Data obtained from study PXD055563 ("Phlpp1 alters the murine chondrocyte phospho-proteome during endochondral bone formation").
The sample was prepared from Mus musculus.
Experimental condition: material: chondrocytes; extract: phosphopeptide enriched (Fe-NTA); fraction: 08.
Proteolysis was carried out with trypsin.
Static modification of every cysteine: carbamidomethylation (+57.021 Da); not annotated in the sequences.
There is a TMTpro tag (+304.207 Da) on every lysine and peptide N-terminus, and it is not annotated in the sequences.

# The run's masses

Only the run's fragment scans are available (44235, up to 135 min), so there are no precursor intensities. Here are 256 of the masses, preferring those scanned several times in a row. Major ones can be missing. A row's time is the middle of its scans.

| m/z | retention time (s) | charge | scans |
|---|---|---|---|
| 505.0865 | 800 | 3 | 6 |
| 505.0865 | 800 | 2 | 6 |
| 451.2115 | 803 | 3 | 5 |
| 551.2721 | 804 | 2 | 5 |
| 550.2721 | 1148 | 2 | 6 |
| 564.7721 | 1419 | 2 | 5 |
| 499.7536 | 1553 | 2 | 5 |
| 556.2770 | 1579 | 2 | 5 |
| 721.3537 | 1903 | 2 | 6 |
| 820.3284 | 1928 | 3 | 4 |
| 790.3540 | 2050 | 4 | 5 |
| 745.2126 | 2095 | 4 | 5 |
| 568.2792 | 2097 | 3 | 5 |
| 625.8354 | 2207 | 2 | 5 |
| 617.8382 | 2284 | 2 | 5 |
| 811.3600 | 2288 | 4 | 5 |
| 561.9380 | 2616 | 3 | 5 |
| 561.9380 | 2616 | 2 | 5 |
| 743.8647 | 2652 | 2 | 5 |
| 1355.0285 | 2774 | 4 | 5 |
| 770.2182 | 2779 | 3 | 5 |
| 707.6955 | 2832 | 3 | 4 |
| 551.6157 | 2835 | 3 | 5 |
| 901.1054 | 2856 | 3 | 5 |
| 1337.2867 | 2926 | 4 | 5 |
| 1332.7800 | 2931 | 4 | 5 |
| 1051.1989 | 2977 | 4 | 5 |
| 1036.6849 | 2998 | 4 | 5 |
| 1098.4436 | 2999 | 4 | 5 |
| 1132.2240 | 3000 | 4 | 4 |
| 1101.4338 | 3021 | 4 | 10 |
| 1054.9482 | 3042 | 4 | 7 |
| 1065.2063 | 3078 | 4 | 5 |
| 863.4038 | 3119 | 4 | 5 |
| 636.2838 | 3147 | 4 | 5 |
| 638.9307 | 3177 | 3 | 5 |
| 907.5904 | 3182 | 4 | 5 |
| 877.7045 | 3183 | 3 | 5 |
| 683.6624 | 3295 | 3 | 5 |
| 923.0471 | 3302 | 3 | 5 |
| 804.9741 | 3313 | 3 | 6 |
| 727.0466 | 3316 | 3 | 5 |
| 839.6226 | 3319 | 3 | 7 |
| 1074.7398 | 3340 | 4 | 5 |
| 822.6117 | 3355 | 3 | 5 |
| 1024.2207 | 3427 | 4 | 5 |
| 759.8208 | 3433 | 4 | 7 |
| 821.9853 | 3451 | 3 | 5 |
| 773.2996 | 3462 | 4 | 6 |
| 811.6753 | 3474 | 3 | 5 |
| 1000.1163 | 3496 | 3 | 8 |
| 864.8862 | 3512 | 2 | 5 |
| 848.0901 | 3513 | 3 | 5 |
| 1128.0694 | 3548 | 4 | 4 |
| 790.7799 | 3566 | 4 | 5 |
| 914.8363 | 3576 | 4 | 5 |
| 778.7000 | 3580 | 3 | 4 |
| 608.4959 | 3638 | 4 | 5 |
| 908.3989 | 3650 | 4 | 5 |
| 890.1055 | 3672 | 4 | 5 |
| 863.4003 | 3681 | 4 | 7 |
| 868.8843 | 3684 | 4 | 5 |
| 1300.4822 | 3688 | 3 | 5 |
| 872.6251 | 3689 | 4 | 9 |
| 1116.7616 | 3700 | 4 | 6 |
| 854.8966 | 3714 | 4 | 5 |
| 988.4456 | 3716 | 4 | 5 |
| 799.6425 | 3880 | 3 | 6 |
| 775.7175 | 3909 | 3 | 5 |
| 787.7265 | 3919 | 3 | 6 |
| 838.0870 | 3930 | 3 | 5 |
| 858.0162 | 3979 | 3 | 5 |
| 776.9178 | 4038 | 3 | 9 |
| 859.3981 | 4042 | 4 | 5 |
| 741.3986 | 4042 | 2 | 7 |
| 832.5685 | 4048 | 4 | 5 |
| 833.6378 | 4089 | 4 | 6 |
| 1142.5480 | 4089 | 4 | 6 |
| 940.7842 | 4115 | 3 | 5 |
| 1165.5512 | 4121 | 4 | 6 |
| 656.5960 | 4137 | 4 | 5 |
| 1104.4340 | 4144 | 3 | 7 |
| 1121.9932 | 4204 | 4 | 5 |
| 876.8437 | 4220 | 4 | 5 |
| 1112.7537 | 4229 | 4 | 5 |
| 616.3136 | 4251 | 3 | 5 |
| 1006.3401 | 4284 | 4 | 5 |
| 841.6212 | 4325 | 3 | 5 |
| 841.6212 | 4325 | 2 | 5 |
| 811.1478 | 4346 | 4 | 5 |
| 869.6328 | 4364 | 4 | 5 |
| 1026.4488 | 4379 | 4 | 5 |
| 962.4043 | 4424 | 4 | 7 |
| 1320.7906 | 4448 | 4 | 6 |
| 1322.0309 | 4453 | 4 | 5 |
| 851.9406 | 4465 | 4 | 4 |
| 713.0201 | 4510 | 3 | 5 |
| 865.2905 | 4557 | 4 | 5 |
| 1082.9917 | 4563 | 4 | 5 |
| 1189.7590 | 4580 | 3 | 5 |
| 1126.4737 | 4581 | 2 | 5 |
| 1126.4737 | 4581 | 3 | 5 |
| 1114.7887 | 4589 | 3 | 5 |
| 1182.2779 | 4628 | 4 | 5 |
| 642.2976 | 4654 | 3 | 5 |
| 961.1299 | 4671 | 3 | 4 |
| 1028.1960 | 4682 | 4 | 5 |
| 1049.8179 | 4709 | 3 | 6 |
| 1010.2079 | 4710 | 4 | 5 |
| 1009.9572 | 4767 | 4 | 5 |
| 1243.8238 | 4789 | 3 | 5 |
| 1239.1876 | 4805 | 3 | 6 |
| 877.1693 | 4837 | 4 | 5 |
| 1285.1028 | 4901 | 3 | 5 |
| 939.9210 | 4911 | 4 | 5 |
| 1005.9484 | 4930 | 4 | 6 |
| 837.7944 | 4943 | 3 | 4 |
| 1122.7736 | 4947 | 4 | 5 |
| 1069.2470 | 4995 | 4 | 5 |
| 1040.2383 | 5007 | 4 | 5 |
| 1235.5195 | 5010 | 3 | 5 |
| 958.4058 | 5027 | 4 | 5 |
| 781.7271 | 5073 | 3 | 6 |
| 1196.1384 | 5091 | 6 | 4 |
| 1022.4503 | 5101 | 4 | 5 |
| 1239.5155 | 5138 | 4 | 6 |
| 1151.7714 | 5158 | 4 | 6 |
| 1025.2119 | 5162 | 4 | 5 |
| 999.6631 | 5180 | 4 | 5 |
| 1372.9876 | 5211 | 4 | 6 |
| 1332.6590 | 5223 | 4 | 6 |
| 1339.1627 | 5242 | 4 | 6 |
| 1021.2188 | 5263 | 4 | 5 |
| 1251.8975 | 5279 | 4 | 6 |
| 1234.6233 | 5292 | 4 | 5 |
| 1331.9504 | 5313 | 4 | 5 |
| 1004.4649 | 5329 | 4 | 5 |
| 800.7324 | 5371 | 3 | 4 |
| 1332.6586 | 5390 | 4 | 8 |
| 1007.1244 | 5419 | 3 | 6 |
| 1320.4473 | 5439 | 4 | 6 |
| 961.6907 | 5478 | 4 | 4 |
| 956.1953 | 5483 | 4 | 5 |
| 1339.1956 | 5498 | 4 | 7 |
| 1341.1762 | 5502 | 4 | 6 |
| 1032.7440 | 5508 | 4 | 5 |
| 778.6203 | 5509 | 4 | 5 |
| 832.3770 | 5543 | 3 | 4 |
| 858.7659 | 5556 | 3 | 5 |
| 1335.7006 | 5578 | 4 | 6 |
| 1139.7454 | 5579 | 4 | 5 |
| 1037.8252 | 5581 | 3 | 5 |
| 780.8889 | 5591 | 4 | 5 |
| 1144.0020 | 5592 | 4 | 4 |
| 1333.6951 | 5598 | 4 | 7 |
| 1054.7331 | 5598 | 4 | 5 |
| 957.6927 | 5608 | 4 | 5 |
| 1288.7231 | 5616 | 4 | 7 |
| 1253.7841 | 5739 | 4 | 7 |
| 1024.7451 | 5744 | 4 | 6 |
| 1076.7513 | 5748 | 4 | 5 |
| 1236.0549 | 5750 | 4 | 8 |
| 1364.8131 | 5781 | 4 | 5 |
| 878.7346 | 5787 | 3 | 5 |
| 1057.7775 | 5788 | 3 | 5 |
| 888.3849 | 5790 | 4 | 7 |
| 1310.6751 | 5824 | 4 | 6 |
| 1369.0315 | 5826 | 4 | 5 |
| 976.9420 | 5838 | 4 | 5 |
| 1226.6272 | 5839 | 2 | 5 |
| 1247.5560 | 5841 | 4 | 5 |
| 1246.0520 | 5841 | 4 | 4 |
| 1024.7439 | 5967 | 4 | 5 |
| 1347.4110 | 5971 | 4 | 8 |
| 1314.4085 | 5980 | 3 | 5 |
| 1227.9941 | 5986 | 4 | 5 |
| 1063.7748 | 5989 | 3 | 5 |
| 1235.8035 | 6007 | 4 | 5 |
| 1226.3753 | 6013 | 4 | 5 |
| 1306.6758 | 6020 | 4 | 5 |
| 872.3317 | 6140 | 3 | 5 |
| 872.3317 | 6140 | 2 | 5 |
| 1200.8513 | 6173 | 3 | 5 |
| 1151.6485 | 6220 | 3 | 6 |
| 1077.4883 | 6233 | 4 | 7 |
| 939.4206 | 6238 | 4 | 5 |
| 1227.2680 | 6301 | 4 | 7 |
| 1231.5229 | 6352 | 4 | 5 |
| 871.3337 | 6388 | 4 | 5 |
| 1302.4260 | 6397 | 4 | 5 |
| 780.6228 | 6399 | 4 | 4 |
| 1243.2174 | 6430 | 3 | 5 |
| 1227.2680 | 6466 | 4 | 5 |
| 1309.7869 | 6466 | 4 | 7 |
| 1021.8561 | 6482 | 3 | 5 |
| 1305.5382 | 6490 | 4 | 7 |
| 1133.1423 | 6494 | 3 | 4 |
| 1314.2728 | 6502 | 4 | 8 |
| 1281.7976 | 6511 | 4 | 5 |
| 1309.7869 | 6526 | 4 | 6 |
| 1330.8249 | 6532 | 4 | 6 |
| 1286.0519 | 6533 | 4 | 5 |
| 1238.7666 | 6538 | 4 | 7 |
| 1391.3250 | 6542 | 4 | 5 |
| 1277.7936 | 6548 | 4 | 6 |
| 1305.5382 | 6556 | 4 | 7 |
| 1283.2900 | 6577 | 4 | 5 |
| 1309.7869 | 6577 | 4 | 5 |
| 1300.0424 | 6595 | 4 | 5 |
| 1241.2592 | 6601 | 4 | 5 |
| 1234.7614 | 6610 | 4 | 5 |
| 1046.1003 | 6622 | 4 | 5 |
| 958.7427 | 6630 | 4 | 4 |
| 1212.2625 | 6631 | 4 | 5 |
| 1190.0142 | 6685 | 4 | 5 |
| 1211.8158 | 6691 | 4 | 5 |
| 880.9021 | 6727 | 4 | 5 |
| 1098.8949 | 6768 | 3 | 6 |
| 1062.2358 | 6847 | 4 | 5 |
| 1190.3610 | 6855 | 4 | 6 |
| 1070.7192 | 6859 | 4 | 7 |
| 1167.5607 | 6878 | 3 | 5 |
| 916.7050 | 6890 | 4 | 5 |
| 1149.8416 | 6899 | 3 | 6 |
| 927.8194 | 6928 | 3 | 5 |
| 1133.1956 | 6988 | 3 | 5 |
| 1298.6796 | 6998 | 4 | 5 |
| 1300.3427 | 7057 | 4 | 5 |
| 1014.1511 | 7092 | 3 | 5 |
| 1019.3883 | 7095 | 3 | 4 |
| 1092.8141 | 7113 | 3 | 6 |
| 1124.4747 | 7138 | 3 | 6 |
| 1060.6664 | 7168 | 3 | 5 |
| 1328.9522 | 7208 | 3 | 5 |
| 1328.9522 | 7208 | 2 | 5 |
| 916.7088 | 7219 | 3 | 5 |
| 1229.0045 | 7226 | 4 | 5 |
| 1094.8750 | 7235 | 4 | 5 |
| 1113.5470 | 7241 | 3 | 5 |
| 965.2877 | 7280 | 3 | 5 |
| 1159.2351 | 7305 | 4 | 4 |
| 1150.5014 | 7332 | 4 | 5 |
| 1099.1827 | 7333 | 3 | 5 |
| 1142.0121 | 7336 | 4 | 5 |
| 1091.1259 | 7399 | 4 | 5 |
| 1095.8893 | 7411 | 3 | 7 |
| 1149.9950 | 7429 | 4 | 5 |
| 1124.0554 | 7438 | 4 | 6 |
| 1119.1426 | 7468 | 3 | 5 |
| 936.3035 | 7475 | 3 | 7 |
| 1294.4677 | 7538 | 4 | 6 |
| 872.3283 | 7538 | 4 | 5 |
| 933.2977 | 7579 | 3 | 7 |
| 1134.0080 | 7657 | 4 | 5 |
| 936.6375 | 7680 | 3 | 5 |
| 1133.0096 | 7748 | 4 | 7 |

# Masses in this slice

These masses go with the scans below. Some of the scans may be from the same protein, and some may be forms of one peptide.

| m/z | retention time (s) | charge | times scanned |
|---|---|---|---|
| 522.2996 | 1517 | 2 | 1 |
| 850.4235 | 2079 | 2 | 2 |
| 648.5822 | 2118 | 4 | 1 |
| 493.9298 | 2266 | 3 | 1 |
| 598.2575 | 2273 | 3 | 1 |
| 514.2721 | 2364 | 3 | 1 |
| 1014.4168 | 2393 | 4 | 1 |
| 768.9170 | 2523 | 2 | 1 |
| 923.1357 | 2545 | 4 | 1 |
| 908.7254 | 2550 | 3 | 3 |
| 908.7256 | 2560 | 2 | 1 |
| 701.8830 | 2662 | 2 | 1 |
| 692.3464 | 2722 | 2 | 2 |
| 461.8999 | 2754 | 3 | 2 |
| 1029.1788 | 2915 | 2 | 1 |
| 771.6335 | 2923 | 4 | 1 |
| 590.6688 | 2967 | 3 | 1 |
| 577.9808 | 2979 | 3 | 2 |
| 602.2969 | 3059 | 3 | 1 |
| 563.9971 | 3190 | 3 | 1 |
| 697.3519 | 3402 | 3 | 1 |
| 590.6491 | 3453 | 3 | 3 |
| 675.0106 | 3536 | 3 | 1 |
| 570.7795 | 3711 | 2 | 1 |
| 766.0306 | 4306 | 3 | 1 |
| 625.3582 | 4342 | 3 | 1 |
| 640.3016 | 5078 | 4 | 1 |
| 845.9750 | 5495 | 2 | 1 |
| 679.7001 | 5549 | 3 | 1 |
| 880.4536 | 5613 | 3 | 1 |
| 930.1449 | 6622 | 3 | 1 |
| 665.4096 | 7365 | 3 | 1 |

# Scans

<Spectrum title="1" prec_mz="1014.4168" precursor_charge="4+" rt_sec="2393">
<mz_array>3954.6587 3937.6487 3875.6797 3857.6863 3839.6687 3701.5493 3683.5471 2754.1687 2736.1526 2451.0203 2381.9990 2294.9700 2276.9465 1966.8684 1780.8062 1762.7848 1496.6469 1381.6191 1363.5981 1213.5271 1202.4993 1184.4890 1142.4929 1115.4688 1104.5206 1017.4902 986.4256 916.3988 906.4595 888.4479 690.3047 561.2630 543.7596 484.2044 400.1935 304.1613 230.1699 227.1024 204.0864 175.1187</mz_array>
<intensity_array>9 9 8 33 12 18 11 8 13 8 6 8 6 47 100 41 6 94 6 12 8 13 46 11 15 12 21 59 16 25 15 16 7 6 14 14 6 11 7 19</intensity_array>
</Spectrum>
What each peak is: y1 = 175.1187; int(PE) = 227.1024; y2 = 304.1613; int(DQR) = 400.1935; int(PEEQ) = 484.2044; y4 = 561.2630; y5 = 690.3047; b5-H3PO4 = 888.4479; y7 = 916.3988; b5 = 986.4256; b6-H3PO4 = 1017.4902; b7-H3PO4 = 1104.5206; b6 = 1115.4688; y9 = 1142.4929; b7-H2O = 1184.4890; b7 = 1202.4993; y10 = 1213.5271; y12-H2O = 1363.5981; y12 = 1381.6191; y13 = 1496.6469; y15-H2O = 1762.7848; y15 = 1780.8062; y17 = 1966.8684; y21-H3PO4 = 2294.9700; y22-H3PO4 = 2381.9990; y26-H3PO4 = 2754.1687
Top candidate: QRS(+79.97)DDESPSTSSGSS(+79.97)DADQRDPAAPEPEEQEER at M+1
Confidence in the match: very low
Other candidates: QRS(+79.97)DDESPSTSSGS(+79.97)SDADQRDPAAPEPEEQEER at M+1 - very low; QRS(+79.97)DDESPS(+79.97)TSSGSSDADQRDPAAPEPEEQEER at M+1 - very low; QRS(+79.97)DDESPSTSS(+79.97)GSSDADQRDPAAPEPEEQEER at M+1 - very low
The site of the modification is ambiguous.
From: Ubiquitin-conjugating enzyme E2 E3 (Ube2e3, P52483), if the peptide is right

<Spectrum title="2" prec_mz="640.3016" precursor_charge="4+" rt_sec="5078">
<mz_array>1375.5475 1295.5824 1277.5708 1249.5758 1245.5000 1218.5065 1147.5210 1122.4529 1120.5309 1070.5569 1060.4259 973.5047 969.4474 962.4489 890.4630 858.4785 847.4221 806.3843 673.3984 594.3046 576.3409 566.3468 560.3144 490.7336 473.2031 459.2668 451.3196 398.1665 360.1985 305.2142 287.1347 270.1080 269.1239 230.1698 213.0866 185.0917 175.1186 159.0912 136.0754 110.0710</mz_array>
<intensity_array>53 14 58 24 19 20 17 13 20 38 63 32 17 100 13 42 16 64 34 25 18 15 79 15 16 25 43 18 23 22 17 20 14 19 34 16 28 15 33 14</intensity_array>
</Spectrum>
What each peak is: imm(W) = 159.0912; y1 = 175.1186; int(PD-CO) = 185.0917; int(PD) = 213.0866; int(PDG) = 270.1080; tag ion = 305.2142; y3 = 360.1985; int(PDGQ) = 398.1665; y4 = 459.2668; b5²⁺ = 473.2031; y5 = 560.3144; b2 = 576.3409; y6 = 673.3984; b5-H3PO4 = 847.4221; y8 = 858.4785; b6-H3PO4 = 962.4489; y9 = 973.5047; b6 = 1060.4259; y10 = 1070.5569; b8-H3PO4 = 1277.5708; b8 = 1375.5475
Top candidate: RDS(+79.97)SDDWEIPDGQITVGQR
Confidence in the match: low
Other candidates: RDSS(+79.97)DDWEIPDGQITVGQR - low
The site of the modification is ambiguous.
From: Serine/threonine-protein kinase B-raf (Braf, P28028)

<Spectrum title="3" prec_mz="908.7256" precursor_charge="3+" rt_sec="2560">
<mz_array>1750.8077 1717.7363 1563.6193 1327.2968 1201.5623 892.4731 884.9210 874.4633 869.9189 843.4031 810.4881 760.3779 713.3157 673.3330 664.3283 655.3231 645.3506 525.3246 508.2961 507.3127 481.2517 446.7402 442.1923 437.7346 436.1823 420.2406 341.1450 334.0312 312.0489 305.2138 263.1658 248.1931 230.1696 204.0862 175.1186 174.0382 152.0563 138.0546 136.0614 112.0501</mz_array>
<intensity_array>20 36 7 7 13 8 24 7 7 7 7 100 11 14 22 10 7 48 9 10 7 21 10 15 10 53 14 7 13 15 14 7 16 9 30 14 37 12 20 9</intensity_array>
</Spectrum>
What each peak is: y1 = 175.1186; y4²⁺ = 263.1658; tag ion = 305.2138; int(PQD) = 341.1450; b1 = 420.2406; int(PSQE) = 442.1923; y9-H3PO4²⁺ = 446.7402; y4-H2O = 507.3127; y4-NH3 = 508.2961; y4 = 525.3246; b3 = 645.3506; y14-H3PO4²⁺ = 713.3157; b4 = 760.3779; y9-H3PO4 = 892.4731; b8 = 1201.5623
Top candidate: DPQDPSQEPGPDS(+79.97)PGGSS(+79.97)PPRR
Confidence in the match: fairly high
From: Piezo-type mechanosensitive ion channel component 1 (Piezo1, E2JF22)

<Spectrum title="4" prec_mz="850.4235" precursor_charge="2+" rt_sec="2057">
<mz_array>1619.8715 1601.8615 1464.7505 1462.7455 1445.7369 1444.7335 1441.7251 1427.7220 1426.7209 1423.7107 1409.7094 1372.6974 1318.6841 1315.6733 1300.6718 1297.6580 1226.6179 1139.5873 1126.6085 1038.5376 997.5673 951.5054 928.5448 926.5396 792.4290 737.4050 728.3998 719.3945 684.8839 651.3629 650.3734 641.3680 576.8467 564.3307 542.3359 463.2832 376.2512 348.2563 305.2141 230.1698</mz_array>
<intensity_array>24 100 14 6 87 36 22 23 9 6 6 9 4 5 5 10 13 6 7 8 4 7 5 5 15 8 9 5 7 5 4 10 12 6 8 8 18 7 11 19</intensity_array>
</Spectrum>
What each peak is: tag ion = 305.2141; a1 = 348.2563; b1 = 376.2512; b5 = 792.4290; y11-H3PO4 = 1226.6179
Top candidate: AGEMVEVLPS(+79.97)QR
Confidence in the match: low
From: SEC14-like protein 4 (Sec14l4, Q8R0F9), if the peptide is right

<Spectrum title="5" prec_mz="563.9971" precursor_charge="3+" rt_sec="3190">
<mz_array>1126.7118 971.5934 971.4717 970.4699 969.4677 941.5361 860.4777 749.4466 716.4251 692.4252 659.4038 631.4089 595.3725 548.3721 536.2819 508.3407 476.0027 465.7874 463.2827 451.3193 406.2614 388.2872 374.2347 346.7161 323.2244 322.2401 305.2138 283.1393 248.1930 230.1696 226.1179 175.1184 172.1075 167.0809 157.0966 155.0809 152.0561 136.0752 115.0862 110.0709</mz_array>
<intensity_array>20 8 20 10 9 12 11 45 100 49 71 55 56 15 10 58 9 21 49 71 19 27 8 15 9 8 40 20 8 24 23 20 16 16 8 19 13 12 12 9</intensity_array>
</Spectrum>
What each peak is: int(GP) = 155.0809; int(VG) = 157.0966; int(PQ) = 226.1179; int(GPQ) = 283.1393; tag ion = 305.2138; y4²⁺ = 346.7161; b1 = 406.2614; y1 = 451.3193; b2 = 463.2827; y2 = 508.3407; int(PVGPQG) = 536.2819; y3 = 595.3725; a4 = 631.4089; b4 = 659.4038; y4 = 692.4252; b5 = 716.4251; y5 = 749.4466; y6-NH3 = 860.4777; b7 = 941.5361
Top candidate: TGPVGPQGPSGK
Confidence in the match: high
From: Collagen alpha-1(XI) chain (Col11a1, Q61245)

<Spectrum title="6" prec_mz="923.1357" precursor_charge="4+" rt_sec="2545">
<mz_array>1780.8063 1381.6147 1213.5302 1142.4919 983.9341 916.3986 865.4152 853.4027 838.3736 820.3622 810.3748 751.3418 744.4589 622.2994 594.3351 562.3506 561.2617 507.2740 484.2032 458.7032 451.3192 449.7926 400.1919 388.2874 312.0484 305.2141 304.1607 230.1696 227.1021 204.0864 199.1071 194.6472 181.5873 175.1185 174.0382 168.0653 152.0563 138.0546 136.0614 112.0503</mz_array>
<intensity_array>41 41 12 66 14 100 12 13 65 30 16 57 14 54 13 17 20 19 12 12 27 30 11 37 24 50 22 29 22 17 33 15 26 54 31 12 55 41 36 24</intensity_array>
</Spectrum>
What each peak is: y1 = 175.1185; int(PE-CO) = 199.1071; int(PE) = 227.1021; y2 = 304.1607; tag ion = 305.2141; int(DQR) = 400.1919; y7²⁺ = 458.7032; int(PEEQ) = 484.2032; b2 = 507.2740; y4 = 561.2617; b3 = 622.2994; b4 = 751.3418; a5 = 810.3748; b5-H2O = 820.3622; b5 = 838.3736; y7 = 916.3986; y17²⁺ = 983.9341; y9 = 1142.4919; y10 = 1213.5302; y12 = 1381.6147; y15 = 1780.8063
Top candidate: SDDESPS(+79.97)TSSGSSDADQRDPAAPEPEEQEER
Confidence in the match: very low
Other candidates: SDDESPSTS(+79.97)SGSSDADQRDPAAPEPEEQEER - very low; SDDESPSTSS(+79.97)GSSDADQRDPAAPEPEEQEER - very low; SDDESPST(+79.97)SSGSSDADQRDPAAPEPEEQEER - very low
The site of the modification is ambiguous.
From: Ubiquitin-conjugating enzyme E2 E3 (Ube2e3, P52483), if the peptide is right

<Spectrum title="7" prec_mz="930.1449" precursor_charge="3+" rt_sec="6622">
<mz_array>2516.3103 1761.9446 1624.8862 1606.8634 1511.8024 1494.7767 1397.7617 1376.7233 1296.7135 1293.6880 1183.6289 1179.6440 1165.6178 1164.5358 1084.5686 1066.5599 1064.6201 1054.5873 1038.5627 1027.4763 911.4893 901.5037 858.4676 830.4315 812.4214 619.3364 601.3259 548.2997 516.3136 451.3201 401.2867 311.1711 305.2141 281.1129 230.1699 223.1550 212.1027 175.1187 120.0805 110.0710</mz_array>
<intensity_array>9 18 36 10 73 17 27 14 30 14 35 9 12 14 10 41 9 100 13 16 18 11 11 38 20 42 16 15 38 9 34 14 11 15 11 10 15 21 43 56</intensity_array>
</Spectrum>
What each peak is: imm(H) = 110.0710; y1 = 175.1187; int(PN) = 212.1027; tag ion = 305.2141; int(PNV) = 311.1711; y3 = 401.2867; y4 = 516.3136; b3-H3PO4 = 548.2997; b4-H3PO4 = 619.3364; b6-H3PO4 = 830.4315; y7 = 858.4676; b7 = 1027.4763; y9 = 1054.5873; b8-H3PO4 = 1066.5599; b8 = 1164.5358; y10-H2O = 1165.6178; b9-H3PO4 = 1179.6440; y10 = 1183.6289; b10-H3PO4 = 1293.6880; y11 = 1296.7135; y12 = 1397.7617; y13-NH3 = 1494.7767; y13 = 1511.8024; y14-H2O = 1606.8634; y14 = 1624.8862; y15 = 1761.9446; b21-H3PO4 = 2516.3103
Top candidate: SSS(+79.97)APNVHINTIEPVNIDDLIR
Confidence in the match: low
Other candidates: SS(+79.97)SAPNVHINTIEPVNIDDLIR - very low; S(+79.97)SSAPNVHINTIEPVNIDDLIR - very low
The site of the modification is ambiguous.
From: Serine/threonine-protein kinase B-raf (Braf, P28028)

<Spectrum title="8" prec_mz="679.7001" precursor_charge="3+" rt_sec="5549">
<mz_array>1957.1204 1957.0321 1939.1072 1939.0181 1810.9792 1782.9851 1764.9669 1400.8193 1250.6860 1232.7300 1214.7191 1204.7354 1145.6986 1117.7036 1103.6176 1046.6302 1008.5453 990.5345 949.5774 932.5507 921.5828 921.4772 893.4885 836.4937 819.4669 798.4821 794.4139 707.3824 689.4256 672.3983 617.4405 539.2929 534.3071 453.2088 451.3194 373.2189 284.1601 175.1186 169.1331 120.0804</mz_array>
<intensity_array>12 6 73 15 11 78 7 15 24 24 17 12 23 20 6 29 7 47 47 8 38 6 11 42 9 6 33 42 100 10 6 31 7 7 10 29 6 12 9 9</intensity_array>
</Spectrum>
What each peak is: imm(F) = 120.0804; y1 = 175.1186; int(PVS) = 284.1601; y3 = 373.2189; y5-H3PO4 = 539.2929; b3-NH3 = 672.3983; b3 = 689.4256; y7-H3PO4 = 707.3824; y8-H3PO4 = 794.4139; b4-NH3 = 819.4669; b4 = 836.4937; y9-H3PO4 = 893.4885; a5 = 921.5828; b5-NH3 = 932.5507; b5 = 949.5774; y10-H3PO4 = 990.5345; b6 = 1046.6302; y11-H3PO4 = 1103.6176; a7 = 1117.7036; b7 = 1145.6986; a8 = 1204.7354; b8-H2O = 1214.7191; b8 = 1232.7300; y12-H3PO4 = 1250.6860; b10 = 1400.8193
Top candidate: RIDFIPVSPAPS(+79.97)PTR
Confidence in the match: high
From: P2R1A-PPP2R2A-interacting phosphatase regulator 1 (Pabir1, Q9DB52)

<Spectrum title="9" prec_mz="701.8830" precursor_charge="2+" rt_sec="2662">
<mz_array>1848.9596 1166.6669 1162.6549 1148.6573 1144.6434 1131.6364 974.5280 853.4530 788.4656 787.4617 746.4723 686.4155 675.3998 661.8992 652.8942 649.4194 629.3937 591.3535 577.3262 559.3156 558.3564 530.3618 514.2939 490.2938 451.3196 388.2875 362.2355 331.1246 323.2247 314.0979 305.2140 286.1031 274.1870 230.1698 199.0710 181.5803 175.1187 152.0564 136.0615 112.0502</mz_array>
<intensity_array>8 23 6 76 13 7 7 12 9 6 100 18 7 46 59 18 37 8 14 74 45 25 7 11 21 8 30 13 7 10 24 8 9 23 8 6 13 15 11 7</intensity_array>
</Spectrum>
What each peak is: tag ion = 305.2140; b1 = 362.2355; y1 = 451.3196; b2 = 490.2938; b3-H3PO4 = 559.3156; y3 = 649.4194; prec-H3PO4²⁺ = 652.8942; y4 = 746.4723
Top candidate: GQS(+79.97)PPTK
Confidence in the match: high
From: Misshapen-like kinase 1 (Mink1, Q9JM52)

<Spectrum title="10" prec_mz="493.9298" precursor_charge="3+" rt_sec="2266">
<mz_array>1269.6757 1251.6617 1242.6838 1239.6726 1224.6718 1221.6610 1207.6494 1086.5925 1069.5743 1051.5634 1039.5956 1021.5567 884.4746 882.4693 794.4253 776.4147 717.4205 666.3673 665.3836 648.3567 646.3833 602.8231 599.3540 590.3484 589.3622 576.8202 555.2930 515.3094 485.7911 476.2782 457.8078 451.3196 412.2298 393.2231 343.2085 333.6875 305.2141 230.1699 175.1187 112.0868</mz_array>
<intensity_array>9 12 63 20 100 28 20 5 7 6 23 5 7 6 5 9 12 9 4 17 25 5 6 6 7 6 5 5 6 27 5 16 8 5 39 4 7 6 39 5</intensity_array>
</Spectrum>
What each peak is: imm(R-NH3) = 112.0868; y1 = 175.1187; tag ion = 305.2141; y3 = 343.2085; y4-H3PO4 = 412.2298; b3 = 476.2782; b8²⁺ = 485.7911; b4 = 589.3622; b5 = 646.3833; y6-H3PO4 = 665.3836; b6 = 717.4205; b9-H3PO4 = 1039.5956
Top candidate: GGGLGAPRS(+79.97)PAR
Confidence in the match: high
From: TRIO and F-actin binding protein (Triobp, A0A2U3TZ82)

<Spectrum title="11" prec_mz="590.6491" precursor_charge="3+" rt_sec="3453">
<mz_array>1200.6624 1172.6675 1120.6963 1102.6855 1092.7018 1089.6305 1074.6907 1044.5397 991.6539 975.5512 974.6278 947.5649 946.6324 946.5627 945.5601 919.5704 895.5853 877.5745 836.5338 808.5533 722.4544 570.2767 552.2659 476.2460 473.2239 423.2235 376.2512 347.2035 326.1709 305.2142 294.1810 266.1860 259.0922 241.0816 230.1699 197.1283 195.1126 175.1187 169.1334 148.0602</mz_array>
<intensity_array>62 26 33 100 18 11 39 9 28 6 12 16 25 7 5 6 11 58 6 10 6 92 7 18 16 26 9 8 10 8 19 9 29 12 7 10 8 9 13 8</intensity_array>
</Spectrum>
What each peak is: y1 = 148.0602; int(PV-CO) = 169.1334; int(PP) = 195.1126; int(PV) = 197.1283; y2-H2O = 259.0922; int(PPV) = 294.1810; tag ion = 305.2142; int(PVE) = 326.1709; b1 = 376.2512; int(PPVE) = 423.2235; y4 = 473.2239; y5-H2O = 552.2659; y5 = 570.2767; b2 = 808.5533; b3-H3PO4 = 877.5745; a3 = 947.5649; b4-H3PO4 = 974.6278; b3 = 975.5512; b5-H3PO4 = 1102.6855; a5 = 1172.6675; b5 = 1200.6624
Top candidate: AKS(+79.97)PQPPVEE
Confidence in the match: high
From: Heterogeneous nuclear ribonucleoprotein U (Hnrnpu, Q8VEK3)

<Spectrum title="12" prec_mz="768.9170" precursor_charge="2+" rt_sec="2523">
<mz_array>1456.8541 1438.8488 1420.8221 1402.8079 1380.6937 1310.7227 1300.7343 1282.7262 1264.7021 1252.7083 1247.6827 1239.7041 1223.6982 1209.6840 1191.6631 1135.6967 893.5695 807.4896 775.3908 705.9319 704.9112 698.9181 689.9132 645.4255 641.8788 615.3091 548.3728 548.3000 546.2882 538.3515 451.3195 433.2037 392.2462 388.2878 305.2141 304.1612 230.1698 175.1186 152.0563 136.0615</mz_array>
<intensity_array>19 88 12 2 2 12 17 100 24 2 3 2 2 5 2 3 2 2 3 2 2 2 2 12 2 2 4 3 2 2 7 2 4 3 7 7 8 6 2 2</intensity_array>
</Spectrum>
What each peak is: y1 = 175.1186; y2 = 304.1612; tag ion = 305.2141; b1 = 392.2462; y3 = 433.2037; y4 = 546.2882; y5-H3PO4 = 615.3091; b3-H3PO4 = 893.5695; b5-H3PO4 = 1135.6967
Top candidate: SKS(+79.97)IEER
Confidence in the match: fairly high
From: R3H domain-containing protein 2 (R3hdm2, Q80TM6) (or a close relative)

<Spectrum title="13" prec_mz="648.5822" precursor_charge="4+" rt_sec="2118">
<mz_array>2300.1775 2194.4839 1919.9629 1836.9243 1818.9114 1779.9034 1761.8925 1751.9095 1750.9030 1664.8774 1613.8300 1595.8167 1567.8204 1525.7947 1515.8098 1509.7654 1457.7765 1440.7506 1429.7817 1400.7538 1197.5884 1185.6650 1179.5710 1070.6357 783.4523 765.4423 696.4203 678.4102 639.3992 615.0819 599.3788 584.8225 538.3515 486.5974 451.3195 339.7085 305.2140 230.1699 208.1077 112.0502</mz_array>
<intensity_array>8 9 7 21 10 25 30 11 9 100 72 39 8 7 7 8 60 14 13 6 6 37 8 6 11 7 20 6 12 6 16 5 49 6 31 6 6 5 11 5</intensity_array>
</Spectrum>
What each peak is: tag ion = 305.2140; y4-H2O²⁺ = 339.7085; y1 = 451.3195; b11³⁺ = 486.5974; y2 = 538.3515; b7-NH3²⁺ = 584.8225; y3 = 639.3992; y4-H2O = 678.4102; y4 = 696.4203; y5-H2O = 765.4423; y5 = 783.4523; b6 = 1070.6357; b7 = 1185.6650; b10 = 1400.7538; a11 = 1429.7817; b11-NH3 = 1440.7506; b11 = 1457.7765; b13-H3PO4 = 1613.8300
Top candidate: RVQRPEDASGGSS(+79.97)PSGTSK
Confidence in the match: medium
Other candidates: RVQRPEDASGGS(+79.97)SPSGTSK - very low
The site of the modification is ambiguous.
From: Ena/VASP-like protein (Evl, P70429)

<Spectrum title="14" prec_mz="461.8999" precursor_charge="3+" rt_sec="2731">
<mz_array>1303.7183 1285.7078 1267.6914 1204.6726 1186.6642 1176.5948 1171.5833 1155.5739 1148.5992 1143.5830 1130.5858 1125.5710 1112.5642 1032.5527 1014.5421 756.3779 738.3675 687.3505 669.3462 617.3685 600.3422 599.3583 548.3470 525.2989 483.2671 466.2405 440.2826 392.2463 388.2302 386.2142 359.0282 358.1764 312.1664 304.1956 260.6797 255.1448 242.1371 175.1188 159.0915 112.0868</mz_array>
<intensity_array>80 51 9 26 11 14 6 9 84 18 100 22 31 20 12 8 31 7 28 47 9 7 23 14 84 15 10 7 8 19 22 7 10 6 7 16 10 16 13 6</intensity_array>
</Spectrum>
What each peak is: imm(R-NH3) = 112.0868; imm(W) = 159.0915; y1 = 175.1188; y5²⁺ = 242.1371; y2-NH3 = 255.1448; y3-NH3 = 312.1664; b3²⁺ = 358.1764; y4 = 386.2142; b1 = 392.2463; y5-NH3 = 466.2405; y5 = 483.2671; b2 = 548.3470; b3-H3PO4 = 617.3685; y6 = 669.3462; a3 = 687.3505; y7-H3PO4 = 738.3675; b7-H3PO4 = 1014.5421
Top candidate: SRS(+79.97)WPGGPR
Confidence in the match: high
From: Prostate tumor-overexpressed gene 1 protein homolog (Ptov1, Q91VU8)

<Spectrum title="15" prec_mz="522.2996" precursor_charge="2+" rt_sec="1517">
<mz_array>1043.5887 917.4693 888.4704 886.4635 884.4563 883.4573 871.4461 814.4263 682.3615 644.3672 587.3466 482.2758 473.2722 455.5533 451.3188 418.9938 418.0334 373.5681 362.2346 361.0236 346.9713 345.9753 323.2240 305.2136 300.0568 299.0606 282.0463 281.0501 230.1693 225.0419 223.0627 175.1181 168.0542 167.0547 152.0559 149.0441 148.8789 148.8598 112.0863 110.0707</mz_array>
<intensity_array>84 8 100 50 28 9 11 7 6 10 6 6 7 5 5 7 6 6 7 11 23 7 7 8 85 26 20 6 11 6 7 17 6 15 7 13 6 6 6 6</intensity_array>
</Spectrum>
What each peak is: imm(R-NH3) = 112.0863; y1 = 175.1181; tag ion = 305.2136; b1 = 362.2346; b3 = 587.3466; b4 = 644.3672; y7 = 682.3615; prec = 1043.5887
Top candidate: GPQGPAGR
Confidence in the match: fairly high
From: Collagen alpha-1(XI) chain (Col11a1, Q61245) (or a close relative)

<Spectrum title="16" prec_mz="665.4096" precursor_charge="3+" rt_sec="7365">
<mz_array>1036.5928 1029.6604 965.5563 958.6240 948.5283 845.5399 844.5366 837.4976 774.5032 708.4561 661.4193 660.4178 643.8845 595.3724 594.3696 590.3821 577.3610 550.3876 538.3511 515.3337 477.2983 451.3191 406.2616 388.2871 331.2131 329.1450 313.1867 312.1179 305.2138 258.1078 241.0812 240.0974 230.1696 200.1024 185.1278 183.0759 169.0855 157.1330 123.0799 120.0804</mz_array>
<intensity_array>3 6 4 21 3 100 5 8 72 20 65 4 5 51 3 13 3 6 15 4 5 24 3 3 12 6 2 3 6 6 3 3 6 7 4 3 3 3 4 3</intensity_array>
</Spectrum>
What each peak is: int(AL-CO) = 157.1330; int(AL) = 185.1278; int(AQ) = 200.1024; int(QE-H2O) = 240.0974; int(QE) = 258.1078; tag ion = 305.2138; int(IAQ) = 313.1867; int(AQE) = 329.1450; b1 = 406.2616; y1 = 451.3191; b2 = 477.2983; y2 = 538.3511; y3-H2O = 577.3610; b3 = 590.3821; y3 = 595.3724; b4 = 661.4193; y4 = 708.4561; b5 = 774.5032; y5 = 837.4976; b6 = 845.5399; y6-NH3 = 948.5283; b7 = 958.6240; y6 = 965.5563; b8 = 1029.6604; y7 = 1036.5928
Top candidate: TALALAIAQELGSK
Confidence in the match: high
From: RuvB-like 1 (Ruvbl1, P60122)

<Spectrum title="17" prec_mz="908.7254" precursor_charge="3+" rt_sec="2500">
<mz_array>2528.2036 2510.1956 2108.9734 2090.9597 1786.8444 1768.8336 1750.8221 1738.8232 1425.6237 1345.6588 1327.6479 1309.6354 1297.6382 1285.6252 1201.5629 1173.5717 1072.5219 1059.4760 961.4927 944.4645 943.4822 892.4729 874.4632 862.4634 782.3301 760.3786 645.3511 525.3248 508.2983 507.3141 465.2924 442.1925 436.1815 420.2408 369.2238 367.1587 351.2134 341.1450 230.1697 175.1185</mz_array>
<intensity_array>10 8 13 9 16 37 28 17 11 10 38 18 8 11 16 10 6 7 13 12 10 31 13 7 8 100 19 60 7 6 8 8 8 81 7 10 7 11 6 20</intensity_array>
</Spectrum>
The same precursor as scan 3. Shared peaks include that scan's b1, b3, b4, b8, y1 and y4.
What each peak is: y1 = 175.1185; int(PQD) = 341.1450; int(PPR) = 351.2134; int(PGPD) = 367.1587; b1 = 420.2408; int(PSQE) = 442.1925; y4-H2O = 507.3141; y4-NH3 = 508.2983; y4 = 525.3248; b3 = 645.3511; b4 = 760.3786; y9-H3PO4 = 892.4729; b6 = 944.4645; y10-H3PO4 = 1059.4760; b7 = 1072.5219; a8 = 1173.5717; b8 = 1201.5629; y14-H3PO4 = 1425.6237
Top candidate: DPQDPSQEPGPDS(+79.97)PGGSS(+79.97)PPRR
Confidence in the match: medium
Other candidates: DPQDPSQEPGPDS(+79.97)PGGS(+79.97)SPPRR - very low
The site of the modification is ambiguous.
From: Piezo-type mechanosensitive ion channel component 1 (Piezo1, E2JF22)

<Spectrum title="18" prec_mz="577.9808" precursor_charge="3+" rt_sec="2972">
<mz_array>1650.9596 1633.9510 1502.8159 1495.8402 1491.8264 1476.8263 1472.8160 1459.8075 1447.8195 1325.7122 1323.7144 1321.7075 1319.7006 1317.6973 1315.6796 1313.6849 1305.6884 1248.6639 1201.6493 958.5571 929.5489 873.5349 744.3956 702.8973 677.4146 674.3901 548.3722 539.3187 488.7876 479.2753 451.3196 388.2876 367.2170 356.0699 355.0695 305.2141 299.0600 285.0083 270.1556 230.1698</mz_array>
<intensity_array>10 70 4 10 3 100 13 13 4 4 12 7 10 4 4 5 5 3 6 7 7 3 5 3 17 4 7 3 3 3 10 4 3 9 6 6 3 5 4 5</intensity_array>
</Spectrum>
What each peak is: tag ion = 305.2141; y1 = 451.3196; b7-H3PO4²⁺ = 479.2753; b4-H2O = 674.3901; y3 = 677.4146; y5 = 873.5349
Top candidate: SGSRS(+79.97)PVPEK
Confidence in the match: low
Other candidates: S(+79.97)GSRSPVPEK - very low; SGS(+79.97)RSPVPEK - very low
The site of the modification is ambiguous.
From: Serine/arginine-rich splicing factor 5 (Srsf5, O35326)

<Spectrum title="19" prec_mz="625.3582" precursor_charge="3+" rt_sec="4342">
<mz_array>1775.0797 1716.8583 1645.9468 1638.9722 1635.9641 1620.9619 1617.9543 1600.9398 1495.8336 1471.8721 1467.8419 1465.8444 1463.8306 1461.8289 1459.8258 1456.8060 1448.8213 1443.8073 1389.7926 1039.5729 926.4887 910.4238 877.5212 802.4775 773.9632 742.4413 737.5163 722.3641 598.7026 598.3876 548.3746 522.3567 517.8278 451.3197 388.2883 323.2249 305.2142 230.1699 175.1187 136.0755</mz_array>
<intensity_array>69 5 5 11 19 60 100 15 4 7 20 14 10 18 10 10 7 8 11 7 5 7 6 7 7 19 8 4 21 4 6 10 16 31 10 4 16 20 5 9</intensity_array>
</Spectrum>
What each peak is: tag ion = 305.2142; y1 = 451.3197; b4-H3PO4²⁺ = 517.8278; y2 = 598.3876; b1 = 737.5163; y4 = 742.4413; y6-H3PO4 = 926.4887; y7-H3PO4 = 1039.5729
Top candidate: KLS(+79.97)DGSFK
Confidence in the match: fairly high
From: TRAF3-interacting protein 1 (Traf3ip1, Q149C2)

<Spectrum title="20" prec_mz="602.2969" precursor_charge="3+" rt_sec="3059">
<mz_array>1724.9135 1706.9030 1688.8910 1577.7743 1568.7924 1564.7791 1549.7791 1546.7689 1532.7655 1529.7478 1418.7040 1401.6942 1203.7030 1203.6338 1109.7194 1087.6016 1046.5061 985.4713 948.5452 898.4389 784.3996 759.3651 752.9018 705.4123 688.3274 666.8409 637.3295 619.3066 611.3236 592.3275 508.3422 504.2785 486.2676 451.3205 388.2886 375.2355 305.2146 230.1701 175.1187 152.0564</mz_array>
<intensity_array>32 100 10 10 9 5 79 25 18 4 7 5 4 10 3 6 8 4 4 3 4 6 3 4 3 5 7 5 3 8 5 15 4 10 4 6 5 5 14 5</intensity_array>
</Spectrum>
What each peak is: y1 = 175.1187; tag ion = 305.2146; y3 = 375.2355; y4-H2O = 486.2676; y4 = 504.2785; b3 = 592.3275; y5 = 619.3066; y12-H3PO4²⁺ = 637.3295; b10-H3PO4²⁺ = 666.8409; y6-H3PO4 = 688.3274; b4 = 705.4123; y7-H3PO4 = 759.3651; b6 = 948.5452; b9-H3PO4 = 1203.6338
Top candidate: ESALSRAS(+79.97)DESLR
Confidence in the match: high
From: Sodium-dependent phosphate transporter 2 (Slc20a2, Q80UP8)

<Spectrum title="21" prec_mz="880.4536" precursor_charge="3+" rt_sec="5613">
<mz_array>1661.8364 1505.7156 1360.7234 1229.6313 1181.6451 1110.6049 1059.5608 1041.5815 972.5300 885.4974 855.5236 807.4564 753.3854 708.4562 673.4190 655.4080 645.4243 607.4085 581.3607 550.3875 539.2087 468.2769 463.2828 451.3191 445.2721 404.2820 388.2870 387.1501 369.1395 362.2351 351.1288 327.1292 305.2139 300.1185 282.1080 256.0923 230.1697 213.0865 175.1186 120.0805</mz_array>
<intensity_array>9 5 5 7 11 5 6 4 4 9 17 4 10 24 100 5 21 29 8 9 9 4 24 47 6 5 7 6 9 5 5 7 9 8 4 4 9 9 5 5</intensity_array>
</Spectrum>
What each peak is: imm(F) = 120.0805; int(PD) = 213.0865; int(PDS-H2O) = 282.1080; int(PDS) = 300.1185; tag ion = 305.2139; b1 = 362.2351; int(PDSS) = 387.1501; b2-H2O = 445.2721; y1 = 451.3191; b2 = 463.2828; y2 = 550.3875; y3 = 607.4085; a4 = 645.4243; b4-H2O = 655.4080; b4 = 673.4190; y4 = 708.4562; y5 = 855.5236; b6 = 885.4974; b7 = 972.5300; y7 = 1041.5815; b8 = 1059.5608; y8-H3PO4 = 1110.6049; y9-H3PO4 = 1181.6451; b10-H2O = 1229.6313; b11 = 1360.7234
Top candidate: GTPIPDSSSTLAS(+79.97)GEFTGVK
Confidence in the match: fairly high
From: Epidermal growth factor receptor substrate 15-like 1 (Eps15l1, Q60902)

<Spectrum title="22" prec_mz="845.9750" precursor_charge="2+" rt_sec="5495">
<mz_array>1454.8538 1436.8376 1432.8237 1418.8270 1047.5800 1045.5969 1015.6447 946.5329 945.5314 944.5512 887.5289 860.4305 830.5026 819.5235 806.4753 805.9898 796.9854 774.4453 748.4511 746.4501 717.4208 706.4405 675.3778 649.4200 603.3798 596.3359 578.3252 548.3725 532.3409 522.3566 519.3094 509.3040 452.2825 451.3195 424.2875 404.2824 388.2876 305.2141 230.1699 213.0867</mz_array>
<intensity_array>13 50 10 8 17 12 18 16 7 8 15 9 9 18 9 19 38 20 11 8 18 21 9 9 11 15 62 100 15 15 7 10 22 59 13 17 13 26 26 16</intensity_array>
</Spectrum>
What each peak is: tag ion = 305.2141; a1 = 424.2875; y1 = 451.3195; b1 = 452.2825; b2 = 509.3040; y2 = 548.3725; b3-H3PO4 = 578.3252; y3 = 649.4200; b4-H3PO4 = 675.3778; y4 = 706.4405; b5-H3PO4 = 774.4453; prec-H3PO4²⁺ = 796.9854; y5 = 819.5235; b6-H3PO4 = 887.5289; b7-H3PO4 = 944.5512; y7 = 1015.6447; b8-H3PO4 = 1045.5969
Top candidate: FGS(+79.97)PVLGTPK
Confidence in the match: high
From: Zinc finger protein 521 (Znf521, Q6KAS7)
Likely also present: VQANLDTPDINIEGPEAK [z=3] - y2 = 522.3566; b2 = 532.3409; b3 = 603.3798; b4 = 717.4208; y4 = 748.4511; b5 = 830.5026; b6 = 945.5314

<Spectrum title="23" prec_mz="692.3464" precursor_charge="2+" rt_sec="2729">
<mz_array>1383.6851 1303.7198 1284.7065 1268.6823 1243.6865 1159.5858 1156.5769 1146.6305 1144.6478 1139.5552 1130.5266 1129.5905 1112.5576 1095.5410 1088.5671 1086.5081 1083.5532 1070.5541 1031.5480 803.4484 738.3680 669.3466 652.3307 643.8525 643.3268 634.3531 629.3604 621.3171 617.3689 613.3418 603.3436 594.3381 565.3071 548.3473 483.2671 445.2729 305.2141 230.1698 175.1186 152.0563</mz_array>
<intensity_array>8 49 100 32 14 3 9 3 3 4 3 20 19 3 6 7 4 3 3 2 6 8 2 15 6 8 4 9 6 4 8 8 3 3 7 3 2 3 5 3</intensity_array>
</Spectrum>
The same neutral mass as scan 14, in a different charge state and at about the same time. Shared peaks include scan 14's b2, y1, y5 and y6.
What each peak is: y1 = 175.1186; tag ion = 305.2141; y5 = 483.2671; b2 = 548.3473; b3-H3PO4 = 617.3689; y6-NH3 = 652.3307; y6 = 669.3466; y7-H3PO4 = 738.3680; b4-H3PO4 = 803.4484; prec = 1383.6851
Top candidate: SRS(+79.97)WPGGPR
Confidence in the match: fairly high
From: Prostate tumor-overexpressed gene 1 protein homolog (Ptov1, Q91VU8)

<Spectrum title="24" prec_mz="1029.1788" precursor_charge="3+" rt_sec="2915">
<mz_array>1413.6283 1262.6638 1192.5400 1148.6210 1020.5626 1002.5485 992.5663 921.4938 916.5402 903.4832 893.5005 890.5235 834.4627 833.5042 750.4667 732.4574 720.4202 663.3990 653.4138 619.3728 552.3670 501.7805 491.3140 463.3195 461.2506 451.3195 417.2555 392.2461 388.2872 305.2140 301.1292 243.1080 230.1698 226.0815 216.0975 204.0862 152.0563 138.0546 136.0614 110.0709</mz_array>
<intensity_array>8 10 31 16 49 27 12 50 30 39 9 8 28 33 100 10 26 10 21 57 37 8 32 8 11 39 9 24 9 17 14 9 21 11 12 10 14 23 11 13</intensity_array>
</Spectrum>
What each peak is: int(TN) = 216.0975; int(QN) = 243.1080; tag ion = 305.2140; b1 = 392.2461; y5-H3PO4²⁺ = 417.2555; y1 = 451.3195; a2 = 463.3195; b2 = 491.3140; y2 = 552.3670; b3 = 619.3728; y3 = 653.4138; b4 = 720.4202; y4-H2O = 732.4574; y4 = 750.4667; y5-H3PO4 = 833.5042; b5 = 834.4627; a6 = 893.5005; b6-H2O = 903.4832; b6 = 921.4938; a7 = 992.5663; b7-H2O = 1002.5485; b7 = 1020.5626; b8 = 1148.6210; b9 = 1262.6638
Top candidate: SVQTNSVQNQGSSSQNTTT(+79.97)PTTK at M+2
Confidence in the match: high
From: Inverted formin-2 (Inf2, Q0GNC1)

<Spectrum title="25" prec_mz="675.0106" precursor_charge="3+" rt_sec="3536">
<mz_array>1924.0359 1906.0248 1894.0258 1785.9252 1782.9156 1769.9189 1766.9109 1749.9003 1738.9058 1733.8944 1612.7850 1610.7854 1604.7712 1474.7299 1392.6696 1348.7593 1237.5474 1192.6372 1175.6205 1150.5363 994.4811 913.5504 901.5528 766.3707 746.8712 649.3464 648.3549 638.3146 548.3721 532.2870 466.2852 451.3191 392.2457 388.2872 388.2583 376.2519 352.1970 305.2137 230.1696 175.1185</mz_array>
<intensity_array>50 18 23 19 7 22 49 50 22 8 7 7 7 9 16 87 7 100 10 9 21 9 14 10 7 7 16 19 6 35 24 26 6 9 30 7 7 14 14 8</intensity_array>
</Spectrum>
What each peak is: tag ion = 305.2137; y4²⁺ = 388.2583; b1 = 392.2457; y1 = 451.3191; y6-H3PO4²⁺ = 466.2852; b3 = 638.3146; b4 = 766.3707; b6 = 994.4811; b8-H3PO4 = 1150.5363; b11-H3PO4 = 1474.7299
Top candidate: SMDQLDSS(+79.97)PARK
Confidence in the match: medium
Other candidates: SMDQLDS(+79.97)SPARK - very low
The site of the modification is ambiguous.
From: Kinetochore-associated protein DSN1 homolog (Dsn1, Q9CYC5)

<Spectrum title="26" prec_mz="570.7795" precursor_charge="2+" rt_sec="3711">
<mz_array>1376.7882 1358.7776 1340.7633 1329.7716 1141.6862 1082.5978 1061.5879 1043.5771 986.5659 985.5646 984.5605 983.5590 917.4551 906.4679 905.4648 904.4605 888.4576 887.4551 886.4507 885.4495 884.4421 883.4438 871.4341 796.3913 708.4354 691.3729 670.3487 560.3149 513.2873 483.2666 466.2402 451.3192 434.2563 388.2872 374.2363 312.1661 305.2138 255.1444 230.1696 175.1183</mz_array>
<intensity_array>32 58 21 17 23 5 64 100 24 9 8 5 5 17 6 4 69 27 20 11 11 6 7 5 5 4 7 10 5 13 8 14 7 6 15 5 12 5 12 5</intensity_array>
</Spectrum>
What each peak is: y1 = 175.1183; y2-NH3 = 255.1444; tag ion = 305.2138; y3-NH3 = 312.1661; y5-NH3 = 466.2402; y5 = 483.2666; b2-H3PO4 = 560.3149
Top candidate: S(+79.97)WPGGPR
Confidence in the match: fairly high
From: Prostate tumor-overexpressed gene 1 protein homolog (Ptov1, Q91VU8)

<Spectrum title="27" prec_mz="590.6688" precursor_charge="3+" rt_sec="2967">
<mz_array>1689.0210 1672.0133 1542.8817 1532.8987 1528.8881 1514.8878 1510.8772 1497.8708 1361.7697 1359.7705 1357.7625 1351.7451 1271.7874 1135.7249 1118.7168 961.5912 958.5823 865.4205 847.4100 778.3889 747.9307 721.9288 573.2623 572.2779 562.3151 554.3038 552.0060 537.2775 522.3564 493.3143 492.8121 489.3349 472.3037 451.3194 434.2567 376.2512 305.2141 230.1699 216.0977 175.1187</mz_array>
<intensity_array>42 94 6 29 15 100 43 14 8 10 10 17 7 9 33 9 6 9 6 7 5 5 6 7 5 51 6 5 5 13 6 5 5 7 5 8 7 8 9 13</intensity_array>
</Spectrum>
What each peak is: y1 = 175.1187; tag ion = 305.2141; b1 = 376.2512; b2 = 489.3349; y5-NH3 = 537.2775; y5 = 554.3038; b5-H3PO4 = 1118.7168
Top candidate: ALQKS(+79.97)PGPQR
Confidence in the match: fairly high
From: Serine/threonine-protein kinase B-raf (Braf, P28028)

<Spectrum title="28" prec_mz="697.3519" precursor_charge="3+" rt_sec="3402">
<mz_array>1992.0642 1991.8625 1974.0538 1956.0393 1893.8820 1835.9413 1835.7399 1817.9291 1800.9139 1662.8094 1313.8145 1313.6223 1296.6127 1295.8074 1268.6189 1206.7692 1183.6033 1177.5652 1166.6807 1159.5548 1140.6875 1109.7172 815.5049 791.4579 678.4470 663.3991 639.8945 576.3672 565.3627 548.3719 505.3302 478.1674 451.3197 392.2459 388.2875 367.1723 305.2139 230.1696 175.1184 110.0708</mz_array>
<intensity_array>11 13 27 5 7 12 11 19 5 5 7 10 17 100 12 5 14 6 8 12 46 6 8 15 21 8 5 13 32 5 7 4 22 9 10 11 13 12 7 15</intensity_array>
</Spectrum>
What each peak is: imm(H) = 110.0708; tag ion = 305.2139; b1 = 392.2459; y1 = 451.3197; b2 = 505.3302; a3 = 548.3719; y2 = 565.3627; b3 = 576.3672; b4 = 663.3991; y3 = 678.4470; b5 = 791.4579; y4 = 815.5049; b9-H3PO4 = 1177.5652
Top candidate: SLASQSS(+79.97)DDHLNK
Confidence in the match: low
Other candidates: SLASQS(+79.97)SDDHLNK - low
The site of the modification is ambiguous.
From: Nuclear envelope pore membrane protein POM 121 (Pom121, Q8K3Z9)

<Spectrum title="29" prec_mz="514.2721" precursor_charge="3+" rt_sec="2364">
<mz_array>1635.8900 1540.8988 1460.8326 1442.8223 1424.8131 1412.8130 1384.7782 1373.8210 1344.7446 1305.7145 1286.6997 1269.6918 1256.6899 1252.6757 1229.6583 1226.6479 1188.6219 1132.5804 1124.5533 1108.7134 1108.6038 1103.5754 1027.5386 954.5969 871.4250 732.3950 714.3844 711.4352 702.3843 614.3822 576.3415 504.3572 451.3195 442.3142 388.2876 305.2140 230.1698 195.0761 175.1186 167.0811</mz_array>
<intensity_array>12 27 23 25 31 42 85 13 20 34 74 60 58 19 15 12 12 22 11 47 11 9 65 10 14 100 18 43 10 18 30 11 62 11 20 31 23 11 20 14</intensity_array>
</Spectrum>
What each peak is: tag ion = 305.2140; y1 = 451.3195; b2 = 576.3415; y2 = 614.3822; y3 = 711.4352; b4-H3PO4 = 732.3950
Top candidate: RDSS(+79.97)PYK
Confidence in the match: medium
Other candidates: RDS(+79.97)SPYK - very low
The site of the modification is ambiguous.
From: MKIAA3011 protein (Zfp212, Q6ZPF1)

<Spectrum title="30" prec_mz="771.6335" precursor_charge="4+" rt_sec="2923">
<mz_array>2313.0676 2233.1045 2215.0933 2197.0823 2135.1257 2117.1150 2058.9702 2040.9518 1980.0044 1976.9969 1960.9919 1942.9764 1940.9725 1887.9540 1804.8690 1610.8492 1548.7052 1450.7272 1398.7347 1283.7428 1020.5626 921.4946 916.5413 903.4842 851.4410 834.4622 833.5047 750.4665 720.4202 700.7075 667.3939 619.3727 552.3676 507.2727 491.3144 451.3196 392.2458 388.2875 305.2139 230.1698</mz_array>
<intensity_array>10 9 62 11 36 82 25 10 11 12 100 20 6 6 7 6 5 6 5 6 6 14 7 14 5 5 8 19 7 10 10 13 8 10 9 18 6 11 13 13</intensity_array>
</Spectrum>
What each peak is: tag ion = 305.2139; b1 = 392.2458; y1 = 451.3196; b2 = 491.3144; y2 = 552.3676; b3 = 619.3727; b4 = 720.4202; y4 = 750.4665; y5-H3PO4 = 833.5047; b5 = 834.4622; b6-H2O = 903.4842; b6 = 921.4946; b7 = 1020.5626
Top candidate: SVQTNSVQNQGSSSQNTTT(+79.97)PTTK
Confidence in the match: medium
Other candidates: SVQTNSVQNQGS(+79.97)SSQNTTTPTTK - very low; SVQTNSVQNQGSS(+79.97)SQNTTTPTTK - very low
The site of the modification is ambiguous.
From: Inverted formin-2 (Inf2, Q0GNC1)

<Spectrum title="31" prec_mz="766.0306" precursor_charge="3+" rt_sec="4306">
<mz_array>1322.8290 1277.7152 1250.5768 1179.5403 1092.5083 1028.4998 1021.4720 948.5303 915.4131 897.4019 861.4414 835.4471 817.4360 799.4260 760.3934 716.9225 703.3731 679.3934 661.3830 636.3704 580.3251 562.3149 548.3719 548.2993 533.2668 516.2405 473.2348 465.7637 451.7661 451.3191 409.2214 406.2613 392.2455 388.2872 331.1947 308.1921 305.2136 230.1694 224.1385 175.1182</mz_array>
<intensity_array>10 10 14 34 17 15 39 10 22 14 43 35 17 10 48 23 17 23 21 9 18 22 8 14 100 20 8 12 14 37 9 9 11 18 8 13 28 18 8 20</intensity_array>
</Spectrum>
What each peak is: y1 = 175.1182; tag ion = 305.2136; b1 = 406.2613; y5-NH3 = 516.2405; y5 = 533.2668; b3-H2O = 562.3149; b3 = 580.3251; b4-H2O = 661.3830; b4 = 679.3934; y7 = 703.3731; y8 = 760.3934; b6-H3PO4 = 835.4471; y9 = 861.4414; b6-H2O = 915.4131; b7-H3PO4 = 948.5303; y10 = 1021.4720; b7-H2O = 1028.4998; y11 = 1092.5083; y12 = 1179.5403; y13 = 1250.5768
Top candidate: TSSVS(+79.97)SLASACTGGIPSSSR
Confidence in the match: fairly high
Other candidates: TSSVSS(+79.97)LASACTGGIPSSSR - very low
The site of the modification is ambiguous.
From: Nuclear envelope pore membrane protein POM 121 (Pom121, Q8K3Z9)

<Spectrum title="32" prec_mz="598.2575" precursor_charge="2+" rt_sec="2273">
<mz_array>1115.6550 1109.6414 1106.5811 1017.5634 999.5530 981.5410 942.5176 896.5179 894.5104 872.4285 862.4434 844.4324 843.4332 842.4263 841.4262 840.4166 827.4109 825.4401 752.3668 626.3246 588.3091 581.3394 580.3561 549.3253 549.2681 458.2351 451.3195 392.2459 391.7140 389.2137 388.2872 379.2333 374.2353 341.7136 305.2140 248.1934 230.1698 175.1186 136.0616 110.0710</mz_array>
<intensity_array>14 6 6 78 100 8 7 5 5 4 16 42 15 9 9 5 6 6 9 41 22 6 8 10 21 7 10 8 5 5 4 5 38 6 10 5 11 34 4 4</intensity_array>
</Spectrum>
What each peak is: y1 = 175.1186; tag ion = 305.2140; y3 = 389.2137; y4-H3PO4 = 458.2351; prec-H3PO4²⁺ = 549.2681; y6-H3PO4 = 626.3246
Top candidate: S(+79.97)PAS(+79.97)VDR
Confidence in the match: high
From: Serine/arginine-rich splicing factor 5 (Srsf5, O35326)

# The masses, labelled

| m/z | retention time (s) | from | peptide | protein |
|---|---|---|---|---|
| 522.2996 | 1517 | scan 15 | GPQGPAGR | Col11a1 (or a close relative) |
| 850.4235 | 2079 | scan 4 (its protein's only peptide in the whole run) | AGEMVEVLPS(+79.97)QR (only a guess) | Sec14l4, if the peptide is right (rests on one peptide) |
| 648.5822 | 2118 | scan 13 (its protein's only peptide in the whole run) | RVQRPEDASGGSS(+79.97)PSGTSK (site uncertain) | Evl (rests on one peptide) |
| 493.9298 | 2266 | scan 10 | GGGLGAPRS(+79.97)PAR | Triobp |
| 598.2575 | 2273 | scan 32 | S(+79.97)PAS(+79.97)VDR | Srsf5 |
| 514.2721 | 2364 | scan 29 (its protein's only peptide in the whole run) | RDSS(+79.97)PYK (site uncertain) | Zfp212 (rests on one peptide) |
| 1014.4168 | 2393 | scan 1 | QRS(+79.97)DDESPSTSSGSS(+79.97)DADQRDPAAPEPEEQEER at M+1 (only a guess) | Ube2e3, if the peptide is right |
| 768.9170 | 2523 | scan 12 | SKS(+79.97)IEER | R3hdm2 (or a close relative) |
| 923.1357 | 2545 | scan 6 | SDDESPS(+79.97)TSSGSSDADQRDPAAPEPEEQEER (only a guess) | Ube2e3, if the peptide is right |
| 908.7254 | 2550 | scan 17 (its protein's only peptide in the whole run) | DPQDPSQEPGPDS(+79.97)PGGSS(+79.97)PPRR (site uncertain) | Piezo1 (rests on one peptide) |
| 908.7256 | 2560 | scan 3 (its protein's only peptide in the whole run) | DPQDPSQEPGPDS(+79.97)PGGSS(+79.97)PPRR | Piezo1 (rests on one peptide) |
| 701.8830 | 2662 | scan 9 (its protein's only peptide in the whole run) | GQS(+79.97)PPTK | Mink1 (rests on one peptide) |
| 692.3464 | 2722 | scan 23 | SRS(+79.97)WPGGPR | Ptov1 |
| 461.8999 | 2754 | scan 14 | SRS(+79.97)WPGGPR | Ptov1 |
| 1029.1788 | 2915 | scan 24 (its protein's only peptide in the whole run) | SVQTNSVQNQGSSSQNTTT(+79.97)PTTK at M+2 | Inf2 (rests on one peptide) |
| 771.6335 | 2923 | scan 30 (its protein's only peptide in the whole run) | SVQTNSVQNQGSSSQNTTT(+79.97)PTTK (site uncertain) | Inf2 (rests on one peptide) |
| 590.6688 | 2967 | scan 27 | ALQKS(+79.97)PGPQR | Braf |
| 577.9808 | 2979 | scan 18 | SGSRS(+79.97)PVPEK (site uncertain) | Srsf5 |
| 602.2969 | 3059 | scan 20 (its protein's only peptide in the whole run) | ESALSRAS(+79.97)DESLR | Slc20a2 (rests on one peptide) |
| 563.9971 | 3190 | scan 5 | TGPVGPQGPSGK | Col11a1 |
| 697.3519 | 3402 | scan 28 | SLASQSS(+79.97)DDHLNK (site uncertain) | Pom121 |
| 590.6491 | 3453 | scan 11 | AKS(+79.97)PQPPVEE | Hnrnpu |
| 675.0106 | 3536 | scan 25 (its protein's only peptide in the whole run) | SMDQLDSS(+79.97)PARK (site uncertain) | Dsn1 (rests on one peptide) |
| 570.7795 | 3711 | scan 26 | S(+79.97)WPGGPR | Ptov1 |
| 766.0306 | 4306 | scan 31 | TSSVS(+79.97)SLASACTGGIPSSSR (site uncertain) | Pom121 |
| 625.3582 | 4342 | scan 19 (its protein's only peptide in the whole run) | KLS(+79.97)DGSFK | Traf3ip1 (rests on one peptide) |
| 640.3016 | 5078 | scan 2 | RDS(+79.97)SDDWEIPDGQITVGQR (site uncertain) | Braf |
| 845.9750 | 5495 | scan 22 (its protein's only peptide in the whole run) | FGS(+79.97)PVLGTPK | Znf521 (rests on one peptide) |
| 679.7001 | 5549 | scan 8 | RIDFIPVSPAPS(+79.97)PTR | Pabir1 |
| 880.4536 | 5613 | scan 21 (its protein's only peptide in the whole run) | GTPIPDSSSTLAS(+79.97)GEFTGVK | Eps15l1 (rests on one peptide) |
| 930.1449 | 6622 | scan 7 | SSS(+79.97)APNVHINTIEPVNIDDLIR (site uncertain) | Braf |
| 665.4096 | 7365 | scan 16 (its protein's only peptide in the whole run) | TALALAIAQELGSK | Ruvbl1 (rests on one peptide) |

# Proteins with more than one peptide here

- Scans 2, 7 and 27: 3 peptides of Serine/threonine-protein kinase B-raf (Braf, P28028). These scans cover residues 346-367, 398-407 and 429-447 of its 751 residues.
- Scans 5 and 15: 2 peptides of Collagen alpha-1(XI) chain (Col11a1, Q61245). These scans cover residues 1094-1101 and 1390-1401 of its 1804 residues. 1 of the peptides could also come from a close relative.
- Scans 14, 23 and 26: 2 peptides of Prostate tumor-overexpressed gene 1 protein homolog (Ptov1, Q91VU8). These scans cover residues 34-42 of its 416 residues.
- Scans 18 and 32: 2 peptides of Serine/arginine-rich splicing factor 5 (Srsf5, O35326). These scans cover residues 226-235 and 247-253 of its 269 residues.
- Scans 28 and 31: 2 peptides of Nuclear envelope pore membrane protein POM 121 (Pom121, Q8K3Z9). These scans cover residues 349-361 and 365-384 of its 1200 residues.